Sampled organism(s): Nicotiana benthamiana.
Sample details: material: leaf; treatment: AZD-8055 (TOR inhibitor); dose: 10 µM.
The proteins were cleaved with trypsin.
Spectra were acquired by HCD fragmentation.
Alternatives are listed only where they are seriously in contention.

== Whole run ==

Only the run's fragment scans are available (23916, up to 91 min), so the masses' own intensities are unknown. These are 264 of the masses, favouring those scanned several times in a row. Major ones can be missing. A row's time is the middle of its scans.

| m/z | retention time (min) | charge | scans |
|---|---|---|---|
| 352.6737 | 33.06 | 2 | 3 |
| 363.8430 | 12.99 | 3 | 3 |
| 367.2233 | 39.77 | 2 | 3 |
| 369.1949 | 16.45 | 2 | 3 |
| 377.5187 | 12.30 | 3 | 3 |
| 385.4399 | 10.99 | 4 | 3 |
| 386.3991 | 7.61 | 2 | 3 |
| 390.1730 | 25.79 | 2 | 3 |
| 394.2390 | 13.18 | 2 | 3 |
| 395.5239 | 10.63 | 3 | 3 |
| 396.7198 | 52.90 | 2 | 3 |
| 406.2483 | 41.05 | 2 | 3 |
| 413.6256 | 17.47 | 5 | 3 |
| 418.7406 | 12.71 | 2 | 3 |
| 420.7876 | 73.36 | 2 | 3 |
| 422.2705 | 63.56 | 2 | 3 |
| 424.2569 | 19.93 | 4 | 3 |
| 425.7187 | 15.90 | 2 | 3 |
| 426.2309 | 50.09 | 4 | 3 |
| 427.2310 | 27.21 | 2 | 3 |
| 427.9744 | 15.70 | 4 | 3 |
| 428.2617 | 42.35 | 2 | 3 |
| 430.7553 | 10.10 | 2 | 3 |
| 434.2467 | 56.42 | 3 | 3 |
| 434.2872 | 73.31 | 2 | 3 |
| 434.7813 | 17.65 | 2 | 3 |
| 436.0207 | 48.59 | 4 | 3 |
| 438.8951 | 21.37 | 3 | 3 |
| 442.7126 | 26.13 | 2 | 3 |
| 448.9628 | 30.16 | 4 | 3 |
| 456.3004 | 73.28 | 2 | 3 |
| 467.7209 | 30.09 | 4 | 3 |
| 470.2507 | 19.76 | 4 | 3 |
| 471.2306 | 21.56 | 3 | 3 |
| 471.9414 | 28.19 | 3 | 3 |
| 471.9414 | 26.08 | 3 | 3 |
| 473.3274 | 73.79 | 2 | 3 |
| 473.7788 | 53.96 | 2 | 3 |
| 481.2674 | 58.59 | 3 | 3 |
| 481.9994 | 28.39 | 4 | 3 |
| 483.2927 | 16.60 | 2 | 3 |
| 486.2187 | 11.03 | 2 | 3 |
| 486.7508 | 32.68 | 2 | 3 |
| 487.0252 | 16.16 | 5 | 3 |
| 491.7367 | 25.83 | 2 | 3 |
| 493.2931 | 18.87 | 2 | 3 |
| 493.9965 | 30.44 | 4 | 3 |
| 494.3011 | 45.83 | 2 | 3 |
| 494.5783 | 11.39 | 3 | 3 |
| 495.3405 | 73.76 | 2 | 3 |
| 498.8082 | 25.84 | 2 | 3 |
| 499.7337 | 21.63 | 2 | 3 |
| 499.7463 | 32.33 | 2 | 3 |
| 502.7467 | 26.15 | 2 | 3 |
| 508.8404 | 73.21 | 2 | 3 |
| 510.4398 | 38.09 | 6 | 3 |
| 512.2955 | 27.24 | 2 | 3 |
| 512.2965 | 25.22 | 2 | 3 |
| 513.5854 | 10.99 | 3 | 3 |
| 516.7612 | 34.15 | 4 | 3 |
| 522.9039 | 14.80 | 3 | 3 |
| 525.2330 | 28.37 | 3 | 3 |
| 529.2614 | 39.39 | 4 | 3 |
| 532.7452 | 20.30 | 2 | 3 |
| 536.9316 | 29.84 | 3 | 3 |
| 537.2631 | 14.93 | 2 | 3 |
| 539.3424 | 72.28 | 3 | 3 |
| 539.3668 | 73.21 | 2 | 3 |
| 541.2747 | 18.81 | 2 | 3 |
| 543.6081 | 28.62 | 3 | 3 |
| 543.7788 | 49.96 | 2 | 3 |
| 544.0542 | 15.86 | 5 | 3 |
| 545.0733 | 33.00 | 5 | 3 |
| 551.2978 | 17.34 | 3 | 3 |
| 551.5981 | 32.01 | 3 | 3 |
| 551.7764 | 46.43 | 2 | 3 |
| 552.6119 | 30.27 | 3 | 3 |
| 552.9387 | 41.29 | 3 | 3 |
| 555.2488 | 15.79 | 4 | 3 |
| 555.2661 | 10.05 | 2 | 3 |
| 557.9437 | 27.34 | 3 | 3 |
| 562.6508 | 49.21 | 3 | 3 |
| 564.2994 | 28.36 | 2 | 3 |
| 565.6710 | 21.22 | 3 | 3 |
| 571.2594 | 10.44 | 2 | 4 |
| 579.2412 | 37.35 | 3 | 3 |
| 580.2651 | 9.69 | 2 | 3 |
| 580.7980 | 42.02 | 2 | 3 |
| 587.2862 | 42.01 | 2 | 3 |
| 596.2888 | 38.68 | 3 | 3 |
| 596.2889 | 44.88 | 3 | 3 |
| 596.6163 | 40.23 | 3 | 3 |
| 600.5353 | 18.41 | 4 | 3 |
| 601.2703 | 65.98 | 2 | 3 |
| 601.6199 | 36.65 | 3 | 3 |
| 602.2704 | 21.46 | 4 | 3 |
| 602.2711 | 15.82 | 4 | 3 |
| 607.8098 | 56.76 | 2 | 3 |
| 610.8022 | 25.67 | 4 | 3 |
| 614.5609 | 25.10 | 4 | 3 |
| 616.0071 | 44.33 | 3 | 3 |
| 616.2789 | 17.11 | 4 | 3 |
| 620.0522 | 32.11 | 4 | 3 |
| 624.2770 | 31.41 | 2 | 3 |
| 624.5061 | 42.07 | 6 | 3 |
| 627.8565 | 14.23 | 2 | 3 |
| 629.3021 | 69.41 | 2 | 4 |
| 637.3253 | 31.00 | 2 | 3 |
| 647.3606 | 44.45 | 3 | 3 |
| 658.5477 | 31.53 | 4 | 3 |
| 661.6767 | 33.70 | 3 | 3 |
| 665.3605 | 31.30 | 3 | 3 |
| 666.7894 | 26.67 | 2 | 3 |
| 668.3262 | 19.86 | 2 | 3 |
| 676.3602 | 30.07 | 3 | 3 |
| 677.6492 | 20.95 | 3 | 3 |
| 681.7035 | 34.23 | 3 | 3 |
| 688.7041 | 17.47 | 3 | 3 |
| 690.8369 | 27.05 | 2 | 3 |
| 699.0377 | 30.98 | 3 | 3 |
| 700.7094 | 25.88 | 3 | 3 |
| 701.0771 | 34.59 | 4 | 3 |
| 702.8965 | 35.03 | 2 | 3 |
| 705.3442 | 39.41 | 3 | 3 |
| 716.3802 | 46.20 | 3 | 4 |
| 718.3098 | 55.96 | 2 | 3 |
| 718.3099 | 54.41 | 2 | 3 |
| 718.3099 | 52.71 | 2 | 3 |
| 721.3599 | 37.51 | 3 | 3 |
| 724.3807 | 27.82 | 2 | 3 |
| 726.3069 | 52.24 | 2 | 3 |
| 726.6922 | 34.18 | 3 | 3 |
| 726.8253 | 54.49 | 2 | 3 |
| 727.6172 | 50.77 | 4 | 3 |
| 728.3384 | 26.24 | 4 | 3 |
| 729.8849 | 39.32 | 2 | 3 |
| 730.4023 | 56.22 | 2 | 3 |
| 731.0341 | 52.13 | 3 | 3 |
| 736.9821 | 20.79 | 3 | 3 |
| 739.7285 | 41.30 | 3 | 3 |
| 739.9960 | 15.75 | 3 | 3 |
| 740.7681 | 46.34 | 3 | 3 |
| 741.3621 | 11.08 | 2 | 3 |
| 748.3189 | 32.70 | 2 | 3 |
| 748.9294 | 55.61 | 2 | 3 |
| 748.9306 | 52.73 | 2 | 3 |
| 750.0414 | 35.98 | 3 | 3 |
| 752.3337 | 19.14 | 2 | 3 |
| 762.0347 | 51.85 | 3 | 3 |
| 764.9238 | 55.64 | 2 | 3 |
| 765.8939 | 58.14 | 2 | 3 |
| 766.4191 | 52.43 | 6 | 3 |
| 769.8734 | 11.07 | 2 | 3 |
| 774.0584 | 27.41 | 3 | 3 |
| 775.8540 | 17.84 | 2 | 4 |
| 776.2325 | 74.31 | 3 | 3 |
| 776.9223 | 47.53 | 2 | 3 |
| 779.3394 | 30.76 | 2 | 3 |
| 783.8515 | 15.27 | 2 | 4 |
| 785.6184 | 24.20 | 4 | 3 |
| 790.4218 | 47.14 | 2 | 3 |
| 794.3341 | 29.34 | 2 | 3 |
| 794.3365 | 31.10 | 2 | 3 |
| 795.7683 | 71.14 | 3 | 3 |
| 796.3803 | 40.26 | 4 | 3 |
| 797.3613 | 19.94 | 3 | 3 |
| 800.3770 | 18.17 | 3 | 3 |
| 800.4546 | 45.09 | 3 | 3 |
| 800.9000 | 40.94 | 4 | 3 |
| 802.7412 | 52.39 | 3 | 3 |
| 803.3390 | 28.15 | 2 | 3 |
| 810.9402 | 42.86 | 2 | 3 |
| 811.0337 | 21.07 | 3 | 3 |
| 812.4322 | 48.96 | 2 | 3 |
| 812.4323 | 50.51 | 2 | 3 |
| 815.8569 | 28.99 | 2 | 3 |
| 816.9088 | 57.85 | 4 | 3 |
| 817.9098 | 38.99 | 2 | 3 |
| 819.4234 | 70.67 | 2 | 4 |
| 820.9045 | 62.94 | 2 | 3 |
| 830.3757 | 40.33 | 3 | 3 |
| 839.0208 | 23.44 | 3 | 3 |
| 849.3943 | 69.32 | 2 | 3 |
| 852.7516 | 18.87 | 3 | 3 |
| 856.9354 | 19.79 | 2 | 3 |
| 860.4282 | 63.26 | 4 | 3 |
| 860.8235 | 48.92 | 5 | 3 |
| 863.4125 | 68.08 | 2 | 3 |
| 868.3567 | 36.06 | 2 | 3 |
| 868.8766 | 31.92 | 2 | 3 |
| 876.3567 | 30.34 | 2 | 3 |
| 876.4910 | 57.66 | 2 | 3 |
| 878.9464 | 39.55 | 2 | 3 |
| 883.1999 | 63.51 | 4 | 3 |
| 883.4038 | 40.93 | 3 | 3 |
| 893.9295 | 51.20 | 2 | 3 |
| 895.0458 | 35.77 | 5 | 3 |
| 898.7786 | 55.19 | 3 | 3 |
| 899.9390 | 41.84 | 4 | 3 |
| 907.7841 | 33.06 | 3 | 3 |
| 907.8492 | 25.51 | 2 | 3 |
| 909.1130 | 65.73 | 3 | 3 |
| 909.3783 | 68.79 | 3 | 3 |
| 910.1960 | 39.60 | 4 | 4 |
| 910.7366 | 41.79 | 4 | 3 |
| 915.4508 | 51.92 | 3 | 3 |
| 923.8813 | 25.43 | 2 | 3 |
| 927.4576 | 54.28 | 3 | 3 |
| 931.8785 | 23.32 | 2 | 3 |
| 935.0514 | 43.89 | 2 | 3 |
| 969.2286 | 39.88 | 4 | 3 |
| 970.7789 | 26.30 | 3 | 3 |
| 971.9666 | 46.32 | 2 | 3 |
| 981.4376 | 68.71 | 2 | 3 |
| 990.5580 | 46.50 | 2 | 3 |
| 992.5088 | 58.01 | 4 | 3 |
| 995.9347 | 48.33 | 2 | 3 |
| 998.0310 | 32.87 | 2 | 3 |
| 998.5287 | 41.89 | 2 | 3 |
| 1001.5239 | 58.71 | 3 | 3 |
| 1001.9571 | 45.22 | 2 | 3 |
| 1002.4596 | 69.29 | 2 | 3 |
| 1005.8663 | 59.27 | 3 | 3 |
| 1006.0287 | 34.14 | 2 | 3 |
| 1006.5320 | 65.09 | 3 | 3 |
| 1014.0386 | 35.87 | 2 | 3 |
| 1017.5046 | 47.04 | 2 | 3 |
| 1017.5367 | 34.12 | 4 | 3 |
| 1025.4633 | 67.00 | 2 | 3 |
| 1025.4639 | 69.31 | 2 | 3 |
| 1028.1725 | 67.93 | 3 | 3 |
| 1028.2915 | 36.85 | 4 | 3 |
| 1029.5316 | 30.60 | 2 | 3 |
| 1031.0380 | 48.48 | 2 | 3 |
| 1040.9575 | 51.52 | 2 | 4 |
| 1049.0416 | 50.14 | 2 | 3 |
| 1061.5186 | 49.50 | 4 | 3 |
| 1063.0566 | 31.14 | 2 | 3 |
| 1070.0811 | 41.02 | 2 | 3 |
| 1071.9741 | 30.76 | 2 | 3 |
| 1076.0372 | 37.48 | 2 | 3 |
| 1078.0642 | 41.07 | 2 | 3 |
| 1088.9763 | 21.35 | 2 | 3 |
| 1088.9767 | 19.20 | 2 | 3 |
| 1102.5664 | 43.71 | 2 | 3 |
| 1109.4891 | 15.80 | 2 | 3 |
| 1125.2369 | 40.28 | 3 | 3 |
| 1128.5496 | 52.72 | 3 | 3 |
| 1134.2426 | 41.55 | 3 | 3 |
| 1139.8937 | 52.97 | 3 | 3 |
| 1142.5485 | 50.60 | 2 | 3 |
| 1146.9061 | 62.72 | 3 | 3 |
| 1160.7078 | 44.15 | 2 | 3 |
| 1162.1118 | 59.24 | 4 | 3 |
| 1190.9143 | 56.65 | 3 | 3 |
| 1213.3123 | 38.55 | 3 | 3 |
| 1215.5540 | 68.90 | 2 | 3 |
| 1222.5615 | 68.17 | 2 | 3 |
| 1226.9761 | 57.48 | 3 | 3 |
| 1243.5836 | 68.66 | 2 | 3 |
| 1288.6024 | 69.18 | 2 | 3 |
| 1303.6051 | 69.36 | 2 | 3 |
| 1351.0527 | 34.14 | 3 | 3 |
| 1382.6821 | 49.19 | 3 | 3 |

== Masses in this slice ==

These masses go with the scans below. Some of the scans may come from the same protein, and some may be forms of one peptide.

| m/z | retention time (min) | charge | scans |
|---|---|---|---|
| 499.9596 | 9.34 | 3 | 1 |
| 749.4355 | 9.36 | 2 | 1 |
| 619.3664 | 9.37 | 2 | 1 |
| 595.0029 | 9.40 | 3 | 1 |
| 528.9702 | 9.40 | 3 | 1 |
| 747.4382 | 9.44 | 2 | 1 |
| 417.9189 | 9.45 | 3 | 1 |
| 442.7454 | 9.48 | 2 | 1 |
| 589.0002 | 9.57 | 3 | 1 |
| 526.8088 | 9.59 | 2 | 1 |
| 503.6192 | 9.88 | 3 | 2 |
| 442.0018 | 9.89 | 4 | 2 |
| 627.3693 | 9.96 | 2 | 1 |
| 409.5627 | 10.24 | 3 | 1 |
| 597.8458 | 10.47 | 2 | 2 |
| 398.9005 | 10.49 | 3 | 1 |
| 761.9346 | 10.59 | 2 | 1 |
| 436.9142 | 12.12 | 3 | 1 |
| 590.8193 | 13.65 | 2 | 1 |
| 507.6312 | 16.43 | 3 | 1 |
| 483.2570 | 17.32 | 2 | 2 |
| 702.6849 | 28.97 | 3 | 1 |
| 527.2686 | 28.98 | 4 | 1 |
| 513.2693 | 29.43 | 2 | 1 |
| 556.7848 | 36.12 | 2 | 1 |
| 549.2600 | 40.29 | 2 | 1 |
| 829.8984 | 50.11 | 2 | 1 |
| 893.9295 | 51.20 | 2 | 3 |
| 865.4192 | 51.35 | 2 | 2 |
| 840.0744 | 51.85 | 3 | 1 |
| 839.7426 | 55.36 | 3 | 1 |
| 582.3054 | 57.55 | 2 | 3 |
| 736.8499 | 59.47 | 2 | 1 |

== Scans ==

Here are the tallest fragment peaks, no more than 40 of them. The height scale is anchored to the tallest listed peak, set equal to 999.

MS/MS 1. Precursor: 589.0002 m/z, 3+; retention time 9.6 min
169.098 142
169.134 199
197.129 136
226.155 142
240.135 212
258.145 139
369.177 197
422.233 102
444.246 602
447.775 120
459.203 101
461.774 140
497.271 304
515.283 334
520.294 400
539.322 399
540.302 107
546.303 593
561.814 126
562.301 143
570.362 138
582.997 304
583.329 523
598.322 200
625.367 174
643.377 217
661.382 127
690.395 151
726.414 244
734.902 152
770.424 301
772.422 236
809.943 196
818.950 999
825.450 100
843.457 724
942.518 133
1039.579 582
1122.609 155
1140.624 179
Peak annotations: 444.246 (y4); 515.283 (y5); 258.145 (y5^2+); 643.377 (y6); 772.422 (y7); 843.457 (y8); 422.233 (y8^2+); 942.518 (y9); 1039.579 (y10); 520.294 (y10^2+); 1140.624 (y11); 734.902 (y14^2+); 770.424 (y15^2+); 818.950 (y16^2+); 546.303 (y16^3+); 226.155 (b2); 497.271 (b5); 625.367 (b6); 726.414 (b7); 461.774 (b9^2+); 1122.609 (b11); 561.814 (b11^2+); 661.382 (b13^2+); 809.943 (b16^2+); 825.450 (y8-18); 562.301 (y11-17^2+); 240.135 (b5-18^2+); 582.997 (prec-18^3+); 583.329 (prec-17^3+); 169.098 (internal PA); 169.134 (internal PV-28); 197.129 (internal PV); 369.177 (internal PAAE); 598.322 (internal PAAEKT)
Likeliest peptide: KPAAEKTPVAEKAPAEK
Est. probability: 0.99
From: a variant or close relative of Histone H2B (H2b, A2IBL2, Nicotiana benthamiana)

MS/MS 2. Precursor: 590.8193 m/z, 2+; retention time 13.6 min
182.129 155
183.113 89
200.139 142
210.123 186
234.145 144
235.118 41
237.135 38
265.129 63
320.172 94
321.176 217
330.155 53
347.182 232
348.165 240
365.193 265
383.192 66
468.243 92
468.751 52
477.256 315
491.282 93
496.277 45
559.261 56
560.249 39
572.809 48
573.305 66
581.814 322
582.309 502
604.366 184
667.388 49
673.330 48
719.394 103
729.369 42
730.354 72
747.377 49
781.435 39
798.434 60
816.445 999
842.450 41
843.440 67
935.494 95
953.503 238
Peak annotations: 234.145 (y2); 321.176 (y3); 491.282 (y5); 604.366 (y6); 719.394 (y7); 816.445 (y8); 953.503 (y9); 477.256 (y9^2+); 365.193 (b3); 747.377 (b7); 798.434 (y8-18); 935.494 (y9-18); 210.123 (b2-18); 347.182 (b3-18); 348.165 (b3-17); 559.261 (b5-18); 560.249 (b5-17); 673.330 (b6-17); 729.369 (b7-18); 730.354 (b7-17); 842.450 (b8-18); 843.440 (b8-17); 200.139 (a2); 581.814 (prec-18^2+); 582.309 (prec-17^2+); 235.118 (internal HP); 237.135 (internal VH); 383.192 (internal PDIG); 496.277 (internal PDIGI)
Likeliest peptide: QVHPDIGISSK
Est. probability: 0.99
From: Histone H2B (H2b, A2IBL2, Nicotiana benthamiana)

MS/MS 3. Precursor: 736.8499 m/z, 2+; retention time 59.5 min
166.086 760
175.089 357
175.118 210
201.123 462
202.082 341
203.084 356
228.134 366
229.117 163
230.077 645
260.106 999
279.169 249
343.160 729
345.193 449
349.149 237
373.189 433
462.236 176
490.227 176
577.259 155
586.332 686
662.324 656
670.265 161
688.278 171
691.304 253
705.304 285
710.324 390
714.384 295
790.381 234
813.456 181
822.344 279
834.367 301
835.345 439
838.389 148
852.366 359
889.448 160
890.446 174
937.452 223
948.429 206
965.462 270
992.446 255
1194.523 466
Peak annotations: 166.086 (y1); 279.169 (y2); 203.084 (b2); 260.106 (b3); 373.189 (b4); 705.304 (b7); 852.366 (b8); 965.462 (b9); 1194.523 (b11); 490.227 (y4-18); 838.389 (y7-17); 688.278 (b7-17); 834.367 (b8-18); 835.345 (b8-17); 948.429 (b9-17); 175.089 (a2); 345.193 (a4); 201.123 (internal DI-28); 202.082 (internal NS); 228.134 (internal IN); 229.117 (internal DI); 230.077 (internal ND); 343.160 (internal IND); 349.149 (internal NSF); 462.236 (internal NSFI)
Likeliest peptide: AMGIMNSFINDIF
Est. probability: 0.99
From: Histone H2B (H2b, A2IBL2, Nicotiana benthamiana)

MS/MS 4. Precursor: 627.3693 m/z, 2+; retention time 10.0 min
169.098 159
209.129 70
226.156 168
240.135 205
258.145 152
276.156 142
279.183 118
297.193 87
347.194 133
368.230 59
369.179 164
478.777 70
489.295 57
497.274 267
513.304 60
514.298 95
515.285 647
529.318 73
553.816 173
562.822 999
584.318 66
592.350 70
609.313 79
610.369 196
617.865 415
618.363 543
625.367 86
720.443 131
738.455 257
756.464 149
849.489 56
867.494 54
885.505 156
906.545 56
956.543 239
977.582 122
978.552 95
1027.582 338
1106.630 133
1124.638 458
Peak annotations: 276.156 (y2); 956.543 (y8); 478.777 (y8^2+); 1027.582 (y9); 514.298 (y9^2+); 1124.638 (y10); 562.822 (y10^2+); 226.156 (b2); 297.193 (b3); 977.582 (b9); 489.295 (b9^2+); 1106.630 (b10); 553.816 (b10^2+); 258.145 (y2-18); 209.129 (b2-17); 279.183 (b3-18); 617.865 (prec-18^2+); 169.098 (internal PA); 618.363 (prec-18^2+ 13C)
Likeliest peptide: KPAEKNLVPEK isolated at M+1
Est. probability: 0.90
Alternative assignments: KPAEKNLPVEK isolated at M+1 (0.05)
From: a variant or close relative of Histone H2B (H2b, A2IBL2, Nicotiana benthamiana)

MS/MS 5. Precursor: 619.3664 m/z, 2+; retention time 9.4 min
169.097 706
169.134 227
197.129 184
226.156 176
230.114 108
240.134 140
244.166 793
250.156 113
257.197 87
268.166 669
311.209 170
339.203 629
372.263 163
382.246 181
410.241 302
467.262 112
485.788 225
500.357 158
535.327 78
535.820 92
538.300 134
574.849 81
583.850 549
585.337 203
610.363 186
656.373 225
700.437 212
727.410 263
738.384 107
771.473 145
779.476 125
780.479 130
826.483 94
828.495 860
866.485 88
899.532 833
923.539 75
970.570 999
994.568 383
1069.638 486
Peak annotations: 244.166 (y2); 372.263 (y3); 500.357 (y4); 700.437 (y6); 771.473 (y7); 828.495 (y8); 899.532 (y9); 970.570 (y10); 485.788 (y10^2+); 1069.638 (y11); 535.327 (y11^2+); 583.850 (y12^2+); 169.097 (b2); 268.166 (b3); 339.203 (b4); 410.241 (b5); 467.262 (b6); 538.300 (b7); 738.384 (b9); 994.568 (b11); 226.156 (y2-18); 574.849 (y12-18^2+); 250.156 (b3-18); 311.209 (a4); 382.246 (a5); 610.363 (prec-18^2+); 169.134 (internal PV-28); 197.129 (internal PV); 257.197 (internal KK)
Likeliest peptide: APVAAGAAEKKPK
Est. probability: 0.99
From: Histone H2B (H2b, A2IBL2, Nicotiana benthamiana)

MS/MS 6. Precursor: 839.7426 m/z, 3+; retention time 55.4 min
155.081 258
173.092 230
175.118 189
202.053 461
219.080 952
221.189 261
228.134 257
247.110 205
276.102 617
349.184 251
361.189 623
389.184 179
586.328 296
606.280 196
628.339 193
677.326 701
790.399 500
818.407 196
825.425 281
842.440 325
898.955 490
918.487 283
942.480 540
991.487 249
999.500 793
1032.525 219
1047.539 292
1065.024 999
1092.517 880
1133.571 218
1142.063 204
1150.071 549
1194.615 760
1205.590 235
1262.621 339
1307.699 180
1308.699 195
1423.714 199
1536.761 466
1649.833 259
Peak annotations: 175.118 (y1); 349.184 (y3); 606.280 (y5); 677.326 (y6); 790.399 (y7); 918.487 (y8); 1047.539 (y9); 1194.615 (y10); 1307.699 (y11); 1536.761 (y13); 1649.833 (y14); 825.425 (y14^2+); 898.955 (y15^2+); 942.480 (y16^2+); 999.500 (y17^2+); 1065.024 (y18^2+); 1150.071 (y20^2+); 219.080 (b2); 276.102 (b3); 389.184 (b4); 155.081 (b2-64); 361.189 (a4); 818.407 (prec-64^3+); 228.134 (internal IN); 1308.699 (y11 13C)
Likeliest peptide: AM(ox)GIMNSFINDIFEKLAQESSR
Est. probability: 0.99
From: Histone H2B (H2b, A2IBL2, Nicotiana benthamiana)

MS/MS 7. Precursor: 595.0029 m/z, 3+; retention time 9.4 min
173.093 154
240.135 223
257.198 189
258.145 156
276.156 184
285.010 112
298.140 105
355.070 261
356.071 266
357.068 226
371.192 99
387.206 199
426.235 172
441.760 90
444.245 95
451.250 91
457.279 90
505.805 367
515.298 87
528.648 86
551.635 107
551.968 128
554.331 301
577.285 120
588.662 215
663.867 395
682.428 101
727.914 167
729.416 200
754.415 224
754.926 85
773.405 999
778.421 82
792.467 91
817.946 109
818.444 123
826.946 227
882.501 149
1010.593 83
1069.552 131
Peak annotations: 276.156 (y2); 577.285 (y5); 773.405 (y7); 387.206 (y7^2+); 451.250 (y8^2+); 515.298 (y9^2+); 663.867 (y12^2+); 727.914 (y13^2+); 457.279 (b4); 554.331 (b5); 754.415 (b7); 882.501 (b8); 441.760 (b8^2+); 1010.593 (b9); 505.805 (b9^2+); 258.145 (y2-18); 173.093 (a2); 257.198 (internal KK); 298.140 (internal PAE); 426.235 (internal KPAE)
Likeliest peptide: AEKKPAEKKPVATEEK
Est. probability: 0.99
From: a variant or close relative of Histone H2B (H2b, A2IBL2, Nicotiana benthamiana)

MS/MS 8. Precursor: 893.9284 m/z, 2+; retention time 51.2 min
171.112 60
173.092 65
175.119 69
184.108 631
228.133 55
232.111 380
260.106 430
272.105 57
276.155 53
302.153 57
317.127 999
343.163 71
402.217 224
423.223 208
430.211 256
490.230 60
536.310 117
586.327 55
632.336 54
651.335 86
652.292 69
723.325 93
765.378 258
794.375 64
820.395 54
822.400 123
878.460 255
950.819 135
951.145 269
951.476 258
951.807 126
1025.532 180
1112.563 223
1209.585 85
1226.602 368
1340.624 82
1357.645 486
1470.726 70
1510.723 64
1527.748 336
Peak annotations: 276.155 (y2); 423.223 (y3); 536.310 (y4); 651.335 (y5); 765.378 (y6); 878.460 (y7); 1025.532 (y8); 1112.563 (y9); 1226.602 (y10); 1357.645 (y11); 1470.726 (y12); 1527.748 (y13); 260.106 (b2); 317.127 (b3); 430.211 (b4); 1209.585 (y10-17); 1340.624 (y11-17); 1510.723 (y13-17); 232.111 (a2); 402.217 (a4); 171.112 (internal GI); 228.133 (internal IN); 302.153 (internal MGI); 343.163 (internal IND); 490.230 (internal FIND)
Likeliest peptide: (cam)-AMGIMNSFINDIFEK
Est. probability: 0.55
Alternative assignments: AM(cam)GIMNSFINDIFEK (0.15)
From: Histone H2B (H2b, A2IBL2, Nicotiana benthamiana), if the peptide is right

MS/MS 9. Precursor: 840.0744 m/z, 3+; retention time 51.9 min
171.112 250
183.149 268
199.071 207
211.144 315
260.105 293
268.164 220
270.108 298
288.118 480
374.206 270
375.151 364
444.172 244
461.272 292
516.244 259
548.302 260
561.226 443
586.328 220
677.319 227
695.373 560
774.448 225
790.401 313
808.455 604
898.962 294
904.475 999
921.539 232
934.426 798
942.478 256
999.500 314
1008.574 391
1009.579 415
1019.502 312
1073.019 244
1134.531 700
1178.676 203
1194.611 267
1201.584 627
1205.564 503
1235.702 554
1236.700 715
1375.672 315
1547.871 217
Peak annotations: 677.319 (y6); 790.401 (y7); 1194.611 (y10); 898.962 (y15^2+); 942.478 (y16^2+); 999.500 (y17^2+); 1073.019 (y18^2+); 260.105 (b3)
Likeliest peptide: AMGIM(ox)NSFINDIFEKLAQESSR isolated at M+1
Est. probability: 0.90
From: Histone H2B (H2b, A2IBL2, Nicotiana benthamiana)

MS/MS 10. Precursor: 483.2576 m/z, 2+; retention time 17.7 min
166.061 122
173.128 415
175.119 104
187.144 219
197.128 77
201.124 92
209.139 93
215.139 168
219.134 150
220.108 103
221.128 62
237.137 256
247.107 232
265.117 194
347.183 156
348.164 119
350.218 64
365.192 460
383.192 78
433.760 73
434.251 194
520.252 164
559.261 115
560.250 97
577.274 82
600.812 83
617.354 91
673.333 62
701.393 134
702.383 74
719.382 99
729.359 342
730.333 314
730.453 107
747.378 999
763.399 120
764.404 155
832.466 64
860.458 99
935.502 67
Peak annotations: 219.134 (y2); 365.192 (b3); 577.274 (b5); 747.378 (b7); 860.458 (b8); 201.124 (y2-18); 347.183 (b3-18); 348.164 (b3-17); 559.261 (b5-18); 560.250 (b5-17); 673.333 (b6-17); 729.359 (b7-18); 719.382 (a7); 832.466 (a8); 383.192 (internal PDIG)
Likeliest peptide: QVHPDIGIS
Est. probability: 0.98
From: Histone H2B (H2b, A2IBL2, Nicotiana benthamiana)

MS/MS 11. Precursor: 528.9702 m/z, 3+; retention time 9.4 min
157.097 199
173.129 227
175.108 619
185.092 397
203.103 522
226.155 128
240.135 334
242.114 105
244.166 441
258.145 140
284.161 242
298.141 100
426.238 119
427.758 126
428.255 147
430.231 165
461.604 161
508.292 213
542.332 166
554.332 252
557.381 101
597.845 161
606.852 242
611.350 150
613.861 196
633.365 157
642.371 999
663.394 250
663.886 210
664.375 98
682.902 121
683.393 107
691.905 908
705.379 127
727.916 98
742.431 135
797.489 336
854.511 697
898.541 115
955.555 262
Peak annotations: 244.166 (y2); 557.381 (y4); 854.511 (y7); 427.758 (y7^2+); 955.555 (y8); 542.332 (y9^2+); 606.852 (y10^2+); 642.371 (y11^2+); 691.905 (y12^2+); 461.604 (y12^3+); 742.431 (y13^2+); 203.103 (b2); 226.155 (y2-18); 597.845 (y10-18^2+); 633.365 (y11-18^2+); 682.902 (y12-18^2+); 683.393 (y12-17^2+); 185.092 (b2-18); 284.161 (b3-18); 175.108 (a2); 240.135 (internal EK-18); 258.145 (internal EK); 298.141 (internal PAE); 430.231 (internal AEKT); 611.350 (internal PAEK(cam)K)
Likeliest peptide: TTVAEKTPAEK(cam)KPK
Est. probability: 0.40
Alternative assignments: TTVAEKTPAEKK(cam)PK (0.35)
From: a variant or close relative of Histone H2B (H2b, A2IBL2, Nicotiana benthamiana), if the peptide is right

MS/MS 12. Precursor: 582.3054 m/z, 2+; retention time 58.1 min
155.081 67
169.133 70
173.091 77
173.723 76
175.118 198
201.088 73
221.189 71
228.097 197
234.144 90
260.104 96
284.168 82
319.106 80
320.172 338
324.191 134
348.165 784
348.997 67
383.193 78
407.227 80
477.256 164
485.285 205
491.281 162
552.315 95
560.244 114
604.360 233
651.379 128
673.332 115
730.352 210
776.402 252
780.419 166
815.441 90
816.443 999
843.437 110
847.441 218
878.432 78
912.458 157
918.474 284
Relative to scan 2, this peptide measures about 17.03 Da lighter. Shared peaks include that scan's y2, y5, y6, y8 and y9^2+. Shifted by that mass: that scan's b3 to 348.165, b7 to 730.352.
Peak annotations: 234.144 (y2); 491.281 (y5); 604.360 (y6); 816.443 (y8); 477.256 (y9^2+); 348.165 (b3); 560.244 (b5); 673.332 (b6); 730.352 (b7); 843.437 (b8); 912.458 (b9-18); 320.172 (a3); 815.441 (a8); 383.193 (internal PDIG)
Likeliest peptide: (pyro)-QVHPDIGISSK
Est. probability: 0.99
From: Histone H2B (H2b, A2IBL2, Nicotiana benthamiana)

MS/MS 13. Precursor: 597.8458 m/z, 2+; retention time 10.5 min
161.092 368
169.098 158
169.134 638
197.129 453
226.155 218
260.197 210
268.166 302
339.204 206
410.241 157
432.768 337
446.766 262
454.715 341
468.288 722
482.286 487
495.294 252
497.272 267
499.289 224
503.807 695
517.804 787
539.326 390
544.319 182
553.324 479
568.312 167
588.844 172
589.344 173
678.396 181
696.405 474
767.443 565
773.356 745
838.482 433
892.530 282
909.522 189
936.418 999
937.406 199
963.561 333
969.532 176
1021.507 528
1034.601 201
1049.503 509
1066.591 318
Peak annotations: 161.092 (y2); 969.532 (y11); 1066.591 (y12); 226.155 (b2); 892.530 (b9); 446.766 (b9^2+); 963.561 (b10); 482.286 (b10^2+); 1034.601 (b11); 517.804 (b11^2+); 553.324 (b12^2+); 544.319 (b12-18^2+); 588.844 (prec-18^2+); 268.166 (internal PAV); 589.344 (prec-18^2+ 13C)
Likeliest peptide: KPAVEKAPAAAAA
Est. probability: 0.99
From: a variant or close relative of Histone H2B (H2b, A2IBL2, Nicotiana benthamiana)

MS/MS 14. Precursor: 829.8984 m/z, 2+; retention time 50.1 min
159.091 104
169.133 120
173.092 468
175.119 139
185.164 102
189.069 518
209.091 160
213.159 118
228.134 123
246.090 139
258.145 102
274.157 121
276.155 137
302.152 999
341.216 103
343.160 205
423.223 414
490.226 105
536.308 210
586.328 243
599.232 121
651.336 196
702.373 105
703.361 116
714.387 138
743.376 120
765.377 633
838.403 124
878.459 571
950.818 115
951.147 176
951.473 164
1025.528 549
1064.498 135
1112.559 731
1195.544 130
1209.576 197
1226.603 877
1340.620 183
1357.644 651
Peak annotations: 276.155 (y2); 423.223 (y3); 536.308 (y4); 651.336 (y5); 765.377 (y6); 878.459 (y7); 1025.528 (y8); 1112.559 (y9); 1226.603 (y10); 1357.644 (y11); 189.069 (b2); 302.152 (b3); 258.145 (y2-18); 1209.576 (y10-17); 1340.620 (y11-17); 274.157 (a3); 228.134 (internal IN); 246.090 (internal MN); 343.160 (internal IND); 490.226 (internal FIND)
Likeliest peptide: MGIMNSFINDIFEK
Est. probability: 0.99
From: Histone H2B (H2b, A2IBL2, Nicotiana benthamiana)

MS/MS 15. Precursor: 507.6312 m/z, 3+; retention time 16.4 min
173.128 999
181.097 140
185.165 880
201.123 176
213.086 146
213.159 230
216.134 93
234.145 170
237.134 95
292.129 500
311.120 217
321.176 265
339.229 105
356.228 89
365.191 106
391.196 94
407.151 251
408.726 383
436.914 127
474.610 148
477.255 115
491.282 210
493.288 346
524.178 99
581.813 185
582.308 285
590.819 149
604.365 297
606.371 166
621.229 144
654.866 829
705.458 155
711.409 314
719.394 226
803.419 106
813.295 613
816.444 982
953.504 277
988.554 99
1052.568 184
Relative to scan 2, the neutral mass is about 340.25 Da heavier. Shared peaks include that scan's y2, y3, y5, y6, y7, y8, y9 and y9^2+.
Peak annotations: 234.145 (y2); 321.176 (y3); 491.282 (y5); 604.365 (y6); 719.394 (y7); 816.444 (y8); 408.726 (y8^2+); 953.504 (y9); 477.255 (y9^2+); 1052.568 (y10); 590.819 (y11^2+); 654.866 (y12^2+); 436.914 (y12^3+); 711.409 (y13^2+); 474.610 (y13^3+); 213.159 (b2); 216.134 (y2-18); 581.813 (y11-18^2+); 582.308 (y11-17^2+); 185.165 (a2); 173.128 (internal IS-28); 201.123 (internal IS); 213.086 (internal PD); 237.134 (internal VH); 356.228 (internal KQV); 365.191 (internal QVH); 493.288 (internal KQVH)
Likeliest peptide: VLKQVHPDIGISSK
Est. probability: 0.99
From: Histone H2B (H2b, A2IBL2, Nicotiana benthamiana)

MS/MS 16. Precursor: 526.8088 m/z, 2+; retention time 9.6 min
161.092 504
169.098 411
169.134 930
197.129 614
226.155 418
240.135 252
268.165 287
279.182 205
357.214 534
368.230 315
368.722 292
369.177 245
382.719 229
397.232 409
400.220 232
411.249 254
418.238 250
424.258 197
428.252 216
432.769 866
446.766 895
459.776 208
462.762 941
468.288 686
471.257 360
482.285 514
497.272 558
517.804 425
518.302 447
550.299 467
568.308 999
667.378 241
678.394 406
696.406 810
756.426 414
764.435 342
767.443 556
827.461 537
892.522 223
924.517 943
Peak annotations: 161.092 (y2); 357.214 (y4); 428.252 (y5); 756.426 (y8); 827.461 (y9); 924.517 (y10); 462.762 (y10^2+); 226.155 (b2); 368.230 (b4); 497.272 (b5); 696.406 (b7); 397.232 (b8^2+); 892.522 (b9); 446.766 (b9^2+); 482.285 (b10^2+); 667.378 (y7-18); 279.182 (b3-18); 240.135 (b5-18^2+); 678.394 (b7-18); 517.804 (prec-18^2+); 169.098 (internal PA); 169.134 (internal PV-28); 197.129 (internal PV); 268.165 (internal APV); 369.177 (internal PAAE); 400.220 (internal AAEK); 568.308 (internal PAAEKA); 518.302 (prec-18^2+ 13C)
Likeliest peptide: KPAAEKAPVAA
Est. probability: 0.99
From: Histone H2B (H2b, A2IBL2, Nicotiana benthamiana)

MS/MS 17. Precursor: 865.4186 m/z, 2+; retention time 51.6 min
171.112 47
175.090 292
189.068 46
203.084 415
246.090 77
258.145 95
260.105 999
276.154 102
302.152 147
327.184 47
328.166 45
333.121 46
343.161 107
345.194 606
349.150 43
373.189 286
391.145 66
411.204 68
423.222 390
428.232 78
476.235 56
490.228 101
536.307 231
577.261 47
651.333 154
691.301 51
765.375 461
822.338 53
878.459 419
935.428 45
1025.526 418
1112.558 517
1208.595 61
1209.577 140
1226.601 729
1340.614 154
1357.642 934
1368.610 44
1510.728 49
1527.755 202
Against scan 14, the neutral mass is about 71.04 Da heavier. Shared peaks include that scan's y4, y5, y6, y7, y8, y9, y10 and y11. Shifted by that mass: that scan's b2 to 260.105 (b3 here), b3 to 373.189 (b4 here).
Peak annotations: 276.154 (y2); 423.222 (y3); 536.307 (y4); 651.333 (y5); 765.375 (y6); 878.459 (y7); 1025.526 (y8); 1112.558 (y9); 1226.601 (y10); 1357.642 (y11); 1527.755 (y13); 203.084 (b2); 260.105 (b3); 373.189 (b4); 258.145 (y2-18); 1208.595 (y10-18); 1209.577 (y10-17); 1340.614 (y11-17); 1510.728 (y13-17); 175.090 (a2); 345.194 (a4); 171.112 (internal GI); 189.068 (internal MG); 246.090 (internal MN); 302.152 (internal MGI); 333.121 (internal MNS); 343.161 (internal IND); 349.150 (internal NSF); 490.228 (internal FIND)
Likeliest peptide: AMGIMNSFINDIFEK
Est. probability: 0.99
From: Histone H2B (H2b, A2IBL2, Nicotiana benthamiana)

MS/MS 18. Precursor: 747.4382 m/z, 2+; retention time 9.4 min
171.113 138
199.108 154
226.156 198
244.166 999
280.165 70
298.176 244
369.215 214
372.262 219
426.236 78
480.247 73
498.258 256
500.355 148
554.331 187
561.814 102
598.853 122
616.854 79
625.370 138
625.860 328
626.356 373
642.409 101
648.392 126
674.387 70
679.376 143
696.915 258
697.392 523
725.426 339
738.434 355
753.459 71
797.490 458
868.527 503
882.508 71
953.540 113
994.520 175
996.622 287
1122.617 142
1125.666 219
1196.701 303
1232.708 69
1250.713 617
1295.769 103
Peak annotations: 244.166 (y2); 372.262 (y3); 500.355 (y4); 797.490 (y7); 868.527 (y8); 996.622 (y9); 1125.666 (y10); 1196.701 (y11); 598.853 (y11^2+); 1295.769 (y12); 648.392 (y12^2+); 696.915 (y13^2+); 199.108 (b2); 298.176 (b3); 369.215 (b4); 498.258 (b5); 626.356 (b6); 697.392 (b7); 994.520 (b10); 1122.617 (b11); 561.814 (b11^2+); 1250.713 (b12); 625.860 (b12^2+); 674.387 (b13^2+); 226.156 (y2-18); 554.331 (y10-18^2+); 280.165 (b3-18); 480.247 (b5-18); 679.376 (b7-18); 1232.708 (b12-18); 616.854 (b12-18^2+); 171.113 (a2); 738.434 (prec-18^2+); 426.236 (internal EKAP)
Likeliest peptide: TPVAEKAPAEKKPK
Est. probability: 0.99
From: a variant or close relative of Histone H2B (H2b, A2IBL2, Nicotiana benthamiana)

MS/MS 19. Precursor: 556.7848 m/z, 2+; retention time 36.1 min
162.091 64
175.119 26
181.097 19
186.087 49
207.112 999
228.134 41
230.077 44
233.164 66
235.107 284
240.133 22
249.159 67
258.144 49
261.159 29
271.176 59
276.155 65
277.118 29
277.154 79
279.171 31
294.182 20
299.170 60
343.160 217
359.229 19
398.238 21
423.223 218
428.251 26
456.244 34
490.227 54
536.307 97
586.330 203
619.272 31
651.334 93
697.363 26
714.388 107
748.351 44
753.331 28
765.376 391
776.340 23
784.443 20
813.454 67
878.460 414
Compared with scan 14, this peptide measures about 546.23 Da lighter. Recurring here: that scan's y2, y3, y4, y5, y6 and y7.
Peak annotations: 276.155 (y2); 423.223 (y3); 536.307 (y4); 651.334 (y5); 765.376 (y6); 878.460 (y7); 235.107 (b2); 258.144 (y2-18); 748.351 (y6-17); 207.112 (a2); 228.134 (internal IN); 230.077 (internal ND); 233.164 (internal FI-28); 261.159 (internal FI); 277.118 (internal FE); 343.160 (internal IND); 456.244 (internal INDI); 490.227 (internal FIND)
Likeliest peptide: SFINDIFEK
Est. probability: 0.99
From: Histone H2B (H2b, A2IBL2, Nicotiana benthamiana)

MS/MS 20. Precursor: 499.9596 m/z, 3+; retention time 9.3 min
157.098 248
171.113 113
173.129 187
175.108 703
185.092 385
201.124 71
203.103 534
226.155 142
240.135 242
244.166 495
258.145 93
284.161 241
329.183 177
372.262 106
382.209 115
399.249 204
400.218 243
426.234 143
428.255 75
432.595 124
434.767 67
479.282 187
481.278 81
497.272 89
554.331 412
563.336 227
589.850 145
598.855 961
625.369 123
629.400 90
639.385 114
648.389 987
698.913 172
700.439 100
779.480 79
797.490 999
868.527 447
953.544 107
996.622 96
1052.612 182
Peak annotations: 244.166 (y2); 372.262 (y3); 629.400 (y5); 700.439 (y6); 797.490 (y7); 399.249 (y7^2+); 868.527 (y8); 434.767 (y8^2+); 996.622 (y9); 563.336 (y10^2+); 598.855 (y11^2+); 648.389 (y12^2+); 432.595 (y12^3+); 698.913 (y13^2+); 203.103 (b2); 226.155 (y2-18); 779.480 (y7-18); 554.331 (y10-18^2+); 589.850 (y11-18^2+); 639.385 (y12-18^2+); 185.092 (b2-18); 284.161 (b3-18); 426.234 (b9-18^2+); 175.108 (a2); 171.113 (internal VA); 173.129 (internal TV-28); 201.124 (internal TV); 240.135 (internal APA); 258.145 (internal EK); 329.183 (internal AEK); 400.218 (internal AEKA); 428.255 (internal VAEK)
Likeliest peptide: TTVAEKAPAEKKPK
Est. probability: 0.99
From: a variant or close relative of Histone H2B (H2b, A2IBL2, Nicotiana benthamiana)

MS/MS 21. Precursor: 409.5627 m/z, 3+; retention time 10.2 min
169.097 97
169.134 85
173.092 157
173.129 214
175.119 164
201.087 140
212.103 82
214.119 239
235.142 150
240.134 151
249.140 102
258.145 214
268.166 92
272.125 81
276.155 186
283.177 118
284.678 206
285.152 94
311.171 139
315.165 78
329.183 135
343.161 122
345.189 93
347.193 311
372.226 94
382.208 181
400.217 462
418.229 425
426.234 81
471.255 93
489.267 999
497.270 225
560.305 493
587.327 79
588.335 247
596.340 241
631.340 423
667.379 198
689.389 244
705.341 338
Peak annotations: 276.155 (y2); 347.193 (y3); 418.229 (y4); 489.267 (y5); 560.305 (y6); 631.340 (y7); 400.217 (y9^2+); 596.340 (b6); 667.379 (b7); 258.145 (y2-18); 329.183 (y3-18); 471.255 (y5-18); 169.097 (internal AP); 173.092 (internal AE-28); 201.087 (internal AE); 214.119 (internal AAA); 240.134 (internal APA); 272.125 (internal AAE); 311.171 (internal APAA); 343.161 (internal AAAE); 382.208 (internal PAAAA); 426.234 (internal EKAP)
Likeliest peptide: AVEKAPAAAAAEK
Est. probability: 0.98
From: a variant or close relative of Histone H2B (H2b, A2IBL2, Nicotiana benthamiana)

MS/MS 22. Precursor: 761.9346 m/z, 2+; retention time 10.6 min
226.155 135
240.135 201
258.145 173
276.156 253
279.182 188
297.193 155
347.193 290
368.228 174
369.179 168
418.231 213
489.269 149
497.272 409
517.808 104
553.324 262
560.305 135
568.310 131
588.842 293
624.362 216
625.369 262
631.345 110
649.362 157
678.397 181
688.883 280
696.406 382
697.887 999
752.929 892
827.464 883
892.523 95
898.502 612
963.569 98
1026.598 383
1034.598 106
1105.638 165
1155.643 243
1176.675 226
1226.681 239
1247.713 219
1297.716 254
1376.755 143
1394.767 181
Peak annotations: none
Likeliest peptide: no confident match

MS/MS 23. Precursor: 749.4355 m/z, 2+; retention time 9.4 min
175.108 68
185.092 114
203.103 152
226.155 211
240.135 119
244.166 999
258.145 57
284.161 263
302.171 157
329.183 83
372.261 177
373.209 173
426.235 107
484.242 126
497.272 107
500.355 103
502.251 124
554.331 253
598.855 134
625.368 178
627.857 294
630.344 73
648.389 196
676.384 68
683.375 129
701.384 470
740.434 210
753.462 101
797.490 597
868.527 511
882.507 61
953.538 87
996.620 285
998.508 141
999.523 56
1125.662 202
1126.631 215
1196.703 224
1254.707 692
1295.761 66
The same neutral mass as scan 20, in a different charge state and at about the same time. Recurring here: that scan's b2, y2, y3, y7, y8, y9, y11^2+ and y12^2+.
Peak annotations: 244.166 (y2); 372.261 (y3); 500.355 (y4); 797.490 (y7); 868.527 (y8); 996.620 (y9); 1125.662 (y10); 1196.703 (y11); 598.855 (y11^2+); 1295.761 (y12); 648.389 (y12^2+); 203.103 (b2); 302.171 (b3); 373.209 (b4); 502.251 (b5); 630.344 (b6); 701.384 (b7); 998.508 (b10); 1254.707 (b12); 627.857 (b12^2+); 676.384 (b13^2+); 226.155 (y2-18); 554.331 (y10-18^2+); 185.092 (b2-18); 284.161 (b3-18); 484.242 (b5-18); 683.375 (b7-18); 426.235 (b9-18^2+); 175.108 (a2); 740.434 (prec-18^2+); 240.135 (internal APA); 258.145 (internal EK); 329.183 (internal AEK)
Likeliest peptide: TTVAEKAPAEKKPK
Est. probability: 0.99
From: a variant or close relative of Histone H2B (H2b, A2IBL2, Nicotiana benthamiana)

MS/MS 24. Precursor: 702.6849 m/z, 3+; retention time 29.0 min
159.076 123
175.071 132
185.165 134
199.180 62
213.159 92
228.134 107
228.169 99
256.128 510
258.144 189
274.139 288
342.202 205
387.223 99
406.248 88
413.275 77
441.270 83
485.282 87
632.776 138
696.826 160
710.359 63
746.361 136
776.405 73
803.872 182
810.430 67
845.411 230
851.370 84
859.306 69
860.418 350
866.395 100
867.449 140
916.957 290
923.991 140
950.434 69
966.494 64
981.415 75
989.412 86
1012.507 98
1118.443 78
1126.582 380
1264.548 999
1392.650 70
Peak annotations: 406.248 (y3); 866.395 (y7); 981.415 (y8); 1264.548 (y10); 632.776 (y10^2+); 1392.650 (y11); 696.826 (y11^2+); 746.361 (y12^2+); 803.872 (y13^2+); 860.418 (y14^2+); 916.957 (y15^2+); 966.494 (y16^2+); 175.071 (b2); 274.139 (b3); 387.223 (b4); 256.128 (b3-18); 185.165 (internal VL-28); 213.159 (internal VL); 228.169 (internal VK); 342.202 (internal LLD); 413.275 (internal SVLL); 441.270 (internal VLLD)
Likeliest peptide: SSVLLDVKPWDDETDMKK
Est. probability: 0.85
Alternative assignments: SSVILDVKPWDDETDMKK (0.15)
From: Elongation factor 1-delta 1-like isoform X1 (LOC104238113, A0A1U7XW19, Nicotiana sylvestris)

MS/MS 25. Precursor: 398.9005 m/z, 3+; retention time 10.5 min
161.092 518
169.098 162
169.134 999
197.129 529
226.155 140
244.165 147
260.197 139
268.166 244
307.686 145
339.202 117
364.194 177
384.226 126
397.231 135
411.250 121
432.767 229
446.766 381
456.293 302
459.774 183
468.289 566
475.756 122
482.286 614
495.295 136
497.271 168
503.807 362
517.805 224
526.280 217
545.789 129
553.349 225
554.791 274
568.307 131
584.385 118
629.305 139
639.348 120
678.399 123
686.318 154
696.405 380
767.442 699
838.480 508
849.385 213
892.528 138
Same neutral mass as scan 13, in a different charge state and at about the same time. Recurring here: scan 13's b2, b9, b9^2+, b10^2+, b11^2+ and y2.
Peak annotations: 161.092 (y2); 226.155 (b2); 411.250 (b8^2+); 892.528 (b9); 446.766 (b9^2+); 482.286 (b10^2+); 517.805 (b11^2+); 268.166 (internal PAV)
Likeliest peptide: KPAVEKAPAAAAA
Est. probability: 0.70
From: a variant or close relative of Histone H2B (H2b, A2IBL2, Nicotiana benthamiana), if the peptide is right

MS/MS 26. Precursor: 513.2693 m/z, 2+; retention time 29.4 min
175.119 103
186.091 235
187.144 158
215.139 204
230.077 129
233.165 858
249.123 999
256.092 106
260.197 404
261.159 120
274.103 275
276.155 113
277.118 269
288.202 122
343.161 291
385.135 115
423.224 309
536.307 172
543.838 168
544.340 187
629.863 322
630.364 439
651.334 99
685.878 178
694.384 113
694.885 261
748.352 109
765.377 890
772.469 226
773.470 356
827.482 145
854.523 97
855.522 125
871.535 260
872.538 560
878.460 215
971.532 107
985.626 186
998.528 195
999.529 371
Relative to scan 19, the neutral mass is about 87.03 Da lighter. Shared peaks include scan 19's y2, y3, y4, y5, y6 and y7.
Peak annotations: 276.155 (y2); 423.224 (y3); 536.307 (y4); 651.334 (y5); 765.377 (y6); 878.460 (y7); 261.159 (b2); 748.352 (y6-17); 233.165 (a2); 343.161 (internal IND)
Likeliest peptide: FINDIFEK
Est. probability: 0.99
From: Histone H2B (H2b, A2IBL2, Nicotiana benthamiana)

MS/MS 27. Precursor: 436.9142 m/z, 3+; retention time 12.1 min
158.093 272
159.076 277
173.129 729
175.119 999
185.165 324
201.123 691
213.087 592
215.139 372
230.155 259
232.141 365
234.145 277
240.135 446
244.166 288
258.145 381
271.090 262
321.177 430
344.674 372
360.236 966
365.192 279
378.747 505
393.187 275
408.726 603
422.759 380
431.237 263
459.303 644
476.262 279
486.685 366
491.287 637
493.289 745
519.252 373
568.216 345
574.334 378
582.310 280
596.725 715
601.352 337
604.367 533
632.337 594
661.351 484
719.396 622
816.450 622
Relative to scan 2, the neutral mass is about 128.10 Da heavier. The peaks in common include that scan's y2, y3, y5, y6, y7 and y8. Shifted by that mass: that scan's b3 to 493.289 (b4 here).
Peak annotations: 234.145 (y2); 321.177 (y3); 491.287 (y5); 604.367 (y6); 719.396 (y7); 816.450 (y8); 408.726 (y8^2+); 493.289 (b4); 582.310 (y11-17^2+); 240.135 (b2-17); 476.262 (b4-17); 344.674 (b6-17^2+); 431.237 (prec-17^3+); 258.145 (internal GIS); 365.192 (internal QVH)
Likeliest peptide: KQVHPDIGISSK
Est. probability: 0.99
From: Histone H2B (H2b, A2IBL2, Nicotiana benthamiana)

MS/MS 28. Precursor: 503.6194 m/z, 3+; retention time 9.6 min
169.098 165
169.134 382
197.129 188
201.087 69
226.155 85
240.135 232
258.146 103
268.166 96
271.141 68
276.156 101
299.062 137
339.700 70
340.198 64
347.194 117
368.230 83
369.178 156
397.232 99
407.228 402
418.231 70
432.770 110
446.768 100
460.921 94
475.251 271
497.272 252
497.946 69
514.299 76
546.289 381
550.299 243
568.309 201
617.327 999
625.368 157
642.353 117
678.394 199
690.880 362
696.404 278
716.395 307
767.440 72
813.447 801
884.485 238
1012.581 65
Relative to scan 16, this peptide measures about 456.23 Da heavier. Recurring here: scan 16's b2, b4, b5, b7, b8^2+ and b9^2+. Shifted by that mass, divided by the ion's charge: that scan's y2 to 617.327 (y7 here), y4 to 813.447 (y9 here), y5 to 884.485 (y10 here), y10^2+ to 690.880 (y15^2+ here).
Peak annotations: 276.156 (y2); 347.194 (y3); 418.231 (y4); 475.251 (y5); 546.289 (y6); 617.327 (y7); 716.395 (y8); 813.447 (y9); 407.228 (y9^2+); 884.485 (y10); 1012.581 (y11); 642.353 (y14^2+); 690.880 (y15^2+); 460.921 (y15^3+); 226.155 (b2); 368.230 (b4); 497.272 (b5); 625.368 (b6); 696.404 (b7); 397.232 (b8^2+); 446.768 (b9^2+); 258.146 (y2-18); 240.135 (b5-18^2+); 678.394 (b7-18); 339.700 (b7-18^2+); 497.946 (prec-17^3+); 169.098 (internal PA); 169.134 (internal PV-28); 197.129 (internal PV); 201.087 (internal AE); 268.166 (internal APV); 271.141 (internal AAGA); 369.178 (internal PAAE); 568.309 (internal PAAEKA)
Likeliest peptide: KPAAEKAPVAAGAAEK
Est. probability: 0.99
From: Histone H2B (H2b, A2IBL2, Nicotiana benthamiana)

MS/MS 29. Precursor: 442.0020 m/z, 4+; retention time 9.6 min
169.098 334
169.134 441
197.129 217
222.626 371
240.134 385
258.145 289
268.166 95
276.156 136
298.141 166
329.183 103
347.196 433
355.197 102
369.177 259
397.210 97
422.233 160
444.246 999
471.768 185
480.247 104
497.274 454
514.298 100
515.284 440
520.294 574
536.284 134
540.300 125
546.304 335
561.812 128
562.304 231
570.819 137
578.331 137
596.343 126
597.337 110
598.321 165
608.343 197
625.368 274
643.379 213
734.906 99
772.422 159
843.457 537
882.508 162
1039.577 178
Same neutral mass as scan 1, in a different charge state and at about the same time. The peaks in common include scan 1's y6, y7, y8, y8^2+, y10, y10^2+, y14^2+ and y16^3+.
Peak annotations: 276.156 (y2); 347.196 (y3); 444.246 (y4); 222.626 (y4^2+); 515.284 (y5); 258.145 (y5^2+); 643.379 (y6); 772.422 (y7); 843.457 (y8); 422.233 (y8^2+); 471.768 (y9^2+); 1039.577 (y10); 520.294 (y10^2+); 570.819 (y11^2+); 734.906 (y14^2+); 546.304 (y16^3+); 497.274 (b5); 625.368 (b6); 561.812 (b11^2+); 540.300 (b16^3+); 329.183 (y3-18); 562.304 (y11-17^2+); 480.247 (b5-17); 240.134 (b5-18^2+); 608.343 (b6-17); 355.197 (b7-17^2+); 169.098 (internal PA); 169.134 (internal PV-28); 197.129 (internal PV); 268.166 (internal PVA); 298.141 (internal PAE); 369.177 (internal PAAE); 397.210 (internal PVAE); 596.343 (internal PVAEKA); 598.321 (internal PAAEKT)
Likeliest peptide: KPAAEKTPVAEKAPAEK
Est. probability: 0.99
From: a variant or close relative of Histone H2B (H2b, A2IBL2, Nicotiana benthamiana)

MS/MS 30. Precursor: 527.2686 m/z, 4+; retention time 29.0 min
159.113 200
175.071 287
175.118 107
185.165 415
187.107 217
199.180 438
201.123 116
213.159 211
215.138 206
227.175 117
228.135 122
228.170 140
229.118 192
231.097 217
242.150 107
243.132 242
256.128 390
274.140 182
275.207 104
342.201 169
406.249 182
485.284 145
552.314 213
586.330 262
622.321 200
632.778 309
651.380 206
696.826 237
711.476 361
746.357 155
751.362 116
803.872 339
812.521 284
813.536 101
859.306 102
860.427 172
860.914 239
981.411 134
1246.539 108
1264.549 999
The same neutral mass as scan 24, at another charge and at about the same time. The peaks in common include that scan's b3, y3, y8, y10, y10^2+, y11^2+, y12^2+ and y13^2+.
Peak annotations: 275.207 (y2); 406.249 (y3); 622.321 (y5); 751.362 (y6); 981.411 (y8); 1264.549 (y10); 632.778 (y10^2+); 696.826 (y11^2+); 746.357 (y12^2+); 803.872 (y13^2+); 175.071 (b2); 274.140 (b3); 1246.539 (y10-18); 256.128 (b3-18); 159.113 (internal SV-28); 185.165 (internal VL-28); 187.107 (internal SV); 199.180 (internal LL-28); 201.123 (internal LD-28); 213.159 (internal VL); 227.175 (internal LL); 228.170 (internal VK); 229.118 (internal LD); 231.097 (internal ET); 342.201 (internal LLD)
Likeliest peptide: SSVLLDVKPWDDETDMKK
Est. probability: 0.85
Alternative assignments: SSVILDVKPWDDETDMKK (0.15)
From: Elongation factor 1-delta 1-like isoform X1 (LOC104238113, A0A1U7XW19, Nicotiana sylvestris)

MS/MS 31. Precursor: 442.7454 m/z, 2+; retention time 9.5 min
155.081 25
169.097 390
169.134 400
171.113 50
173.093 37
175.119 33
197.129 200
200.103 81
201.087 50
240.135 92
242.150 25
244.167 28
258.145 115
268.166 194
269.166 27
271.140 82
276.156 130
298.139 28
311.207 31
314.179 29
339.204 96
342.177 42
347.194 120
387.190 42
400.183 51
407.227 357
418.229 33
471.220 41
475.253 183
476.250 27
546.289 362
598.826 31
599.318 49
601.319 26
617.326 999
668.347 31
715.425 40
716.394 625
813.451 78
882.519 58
Against scan 5, the neutral mass is about 353.24 Da lighter. Shared peaks include that scan's b2, b3 and b4. Shifted by that mass: scan 5's y6 to 347.194 (y3 here), y7 to 418.229 (y4 here), y8 to 475.253 (y5 here), y9 to 546.289 (y6 here), y10 to 617.326 (y7 here).
Peak annotations: 276.156 (y2); 347.194 (y3); 418.229 (y4); 475.253 (y5); 546.289 (y6); 617.326 (y7); 716.394 (y8); 813.451 (y9); 407.227 (y9^2+); 169.097 (b2); 268.166 (b3); 339.204 (b4); 258.145 (y2-18); 599.318 (y7-18); 311.207 (a4); 169.134 (internal PV-28); 171.113 (internal VA); 173.093 (internal AE-28); 197.129 (internal PV); 200.103 (internal AAG); 201.087 (internal AE); 242.150 (internal VAA); 271.140 (internal AAGA)
Likeliest peptide: APVAAGAAEK
Est. probability: 0.99
From: Histone H2B (H2b, A2IBL2, Nicotiana benthamiana)

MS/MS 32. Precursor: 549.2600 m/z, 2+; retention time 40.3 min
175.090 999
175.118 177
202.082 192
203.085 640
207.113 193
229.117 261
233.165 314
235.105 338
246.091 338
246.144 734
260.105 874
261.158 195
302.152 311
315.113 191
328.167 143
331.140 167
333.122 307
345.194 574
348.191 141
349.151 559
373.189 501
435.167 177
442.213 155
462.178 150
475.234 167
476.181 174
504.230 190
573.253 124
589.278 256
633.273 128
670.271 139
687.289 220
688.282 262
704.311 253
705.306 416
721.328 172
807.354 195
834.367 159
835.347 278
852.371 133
Compared with scan 3, the neutral mass is about 375.18 Da lighter. The peaks in common include scan 3's b2, b3, b4, b7 and b8.
Peak annotations: 246.144 (y2); 203.085 (b2); 260.105 (b3); 373.189 (b4); 504.230 (b5); 705.306 (b7); 852.371 (b8); 229.117 (y2-17); 687.289 (b7-18); 688.282 (b7-17); 834.367 (b8-18); 835.347 (b8-17); 175.090 (a2); 345.194 (a4); 202.082 (internal NS); 207.113 (internal SF-28); 233.165 (internal FI-28); 235.105 (internal SF); 246.091 (internal MN); 261.158 (internal FI); 302.152 (internal MGI); 315.113 (internal MNS-18); 331.140 (internal NSF-18); 333.122 (internal MNS); 348.191 (internal SFI); 349.151 (internal NSF)
Likeliest peptide: AMGIMNSFIN
Est. probability: 0.99
From: Histone H2B (H2b, A2IBL2, Nicotiana benthamiana)

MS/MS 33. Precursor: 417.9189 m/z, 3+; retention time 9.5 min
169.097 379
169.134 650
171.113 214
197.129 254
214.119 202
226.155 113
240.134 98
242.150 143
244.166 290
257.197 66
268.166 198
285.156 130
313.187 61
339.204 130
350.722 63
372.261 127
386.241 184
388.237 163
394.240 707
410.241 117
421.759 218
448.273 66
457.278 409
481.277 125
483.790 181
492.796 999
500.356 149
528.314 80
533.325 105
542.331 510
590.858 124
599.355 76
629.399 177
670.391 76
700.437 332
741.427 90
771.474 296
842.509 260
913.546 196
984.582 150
Peak annotations: none
Likeliest peptide: unknown

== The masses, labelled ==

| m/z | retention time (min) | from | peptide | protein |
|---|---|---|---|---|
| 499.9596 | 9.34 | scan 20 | TTVAEKAPAEKKPK | a variant or close relative of H2b |
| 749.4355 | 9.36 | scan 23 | TTVAEKAPAEKKPK | a variant or close relative of H2b |
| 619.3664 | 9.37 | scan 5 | APVAAGAAEKKPK | H2b |
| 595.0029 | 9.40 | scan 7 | AEKKPAEKKPVATEEK | a variant or close relative of H2b |
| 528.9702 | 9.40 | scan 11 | TTVAEKTPAEK(cam)KPK (only a guess) | a variant or close relative of H2b, if the peptide is right |
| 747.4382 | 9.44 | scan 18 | TPVAEKAPAEKKPK | a variant or close relative of H2b |
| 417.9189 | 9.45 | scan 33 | unassigned | - |
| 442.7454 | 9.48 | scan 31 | APVAAGAAEK | H2b |
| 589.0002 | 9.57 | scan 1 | KPAAEKTPVAEKAPAEK | a variant or close relative of H2b |
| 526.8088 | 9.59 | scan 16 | KPAAEKAPVAA | H2b |
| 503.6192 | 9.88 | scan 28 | KPAAEKAPVAAGAAEK | H2b |
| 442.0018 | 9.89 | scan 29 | KPAAEKTPVAEKAPAEK | a variant or close relative of H2b |
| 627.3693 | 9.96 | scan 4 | KPAEKNLVPEK isolated at M+1 | a variant or close relative of H2b |
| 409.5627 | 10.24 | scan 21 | AVEKAPAAAAAEK | a variant or close relative of H2b |
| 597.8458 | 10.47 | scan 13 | KPAVEKAPAAAAA | a variant or close relative of H2b |
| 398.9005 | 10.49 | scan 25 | KPAVEKAPAAAAA (uncertain) | a variant or close relative of H2b, if the peptide is right |
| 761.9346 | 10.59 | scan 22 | unassigned | - |
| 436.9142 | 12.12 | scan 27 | KQVHPDIGISSK | H2b |
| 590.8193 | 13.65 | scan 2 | QVHPDIGISSK | H2b |
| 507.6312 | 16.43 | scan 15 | VLKQVHPDIGISSK | H2b |
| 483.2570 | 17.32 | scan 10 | QVHPDIGIS | H2b |
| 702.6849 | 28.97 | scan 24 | SSVLLDVKPWDDETDMKK | Elongation factor 1-delta 1-like isoform X1 (A0A1U7XW19) |
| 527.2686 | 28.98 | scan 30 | SSVLLDVKPWDDETDMKK | Elongation factor 1-delta 1-like isoform X1 (A0A1U7XW19) |
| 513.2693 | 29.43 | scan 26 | FINDIFEK | H2b |
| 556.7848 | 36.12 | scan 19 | SFINDIFEK | H2b |
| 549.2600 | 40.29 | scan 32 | AMGIMNSFIN | H2b |
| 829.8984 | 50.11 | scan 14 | MGIMNSFINDIFEK | H2b |
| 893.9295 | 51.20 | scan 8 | (cam)-AMGIMNSFINDIFEK (uncertain) | H2b, if the peptide is right |
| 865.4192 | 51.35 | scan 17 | AMGIMNSFINDIFEK | H2b |
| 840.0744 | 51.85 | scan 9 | AMGIM(ox)NSFINDIFEKLAQESSR isolated at M+1 | H2b |
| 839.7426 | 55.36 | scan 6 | AM(ox)GIMNSFINDIFEKLAQESSR | H2b |
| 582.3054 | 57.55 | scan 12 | (pyro)-QVHPDIGISSK | H2b |
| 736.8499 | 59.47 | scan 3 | AMGIMNSFINDIF | H2b |

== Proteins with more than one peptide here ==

- Scans 1, 2, 3, 4, 5, 6, 7, 9, 10, 12, 13, 14, 15, 16, 17, 18, 19, 20, 21, 23, 26, 27, 28, 29, 31 and 32: 22 peptides of Histone H2B (H2b, A2IBL2, Nicotiana benthamiana) or of its close relatives. Scans 8, 11 and 25 may belong here too.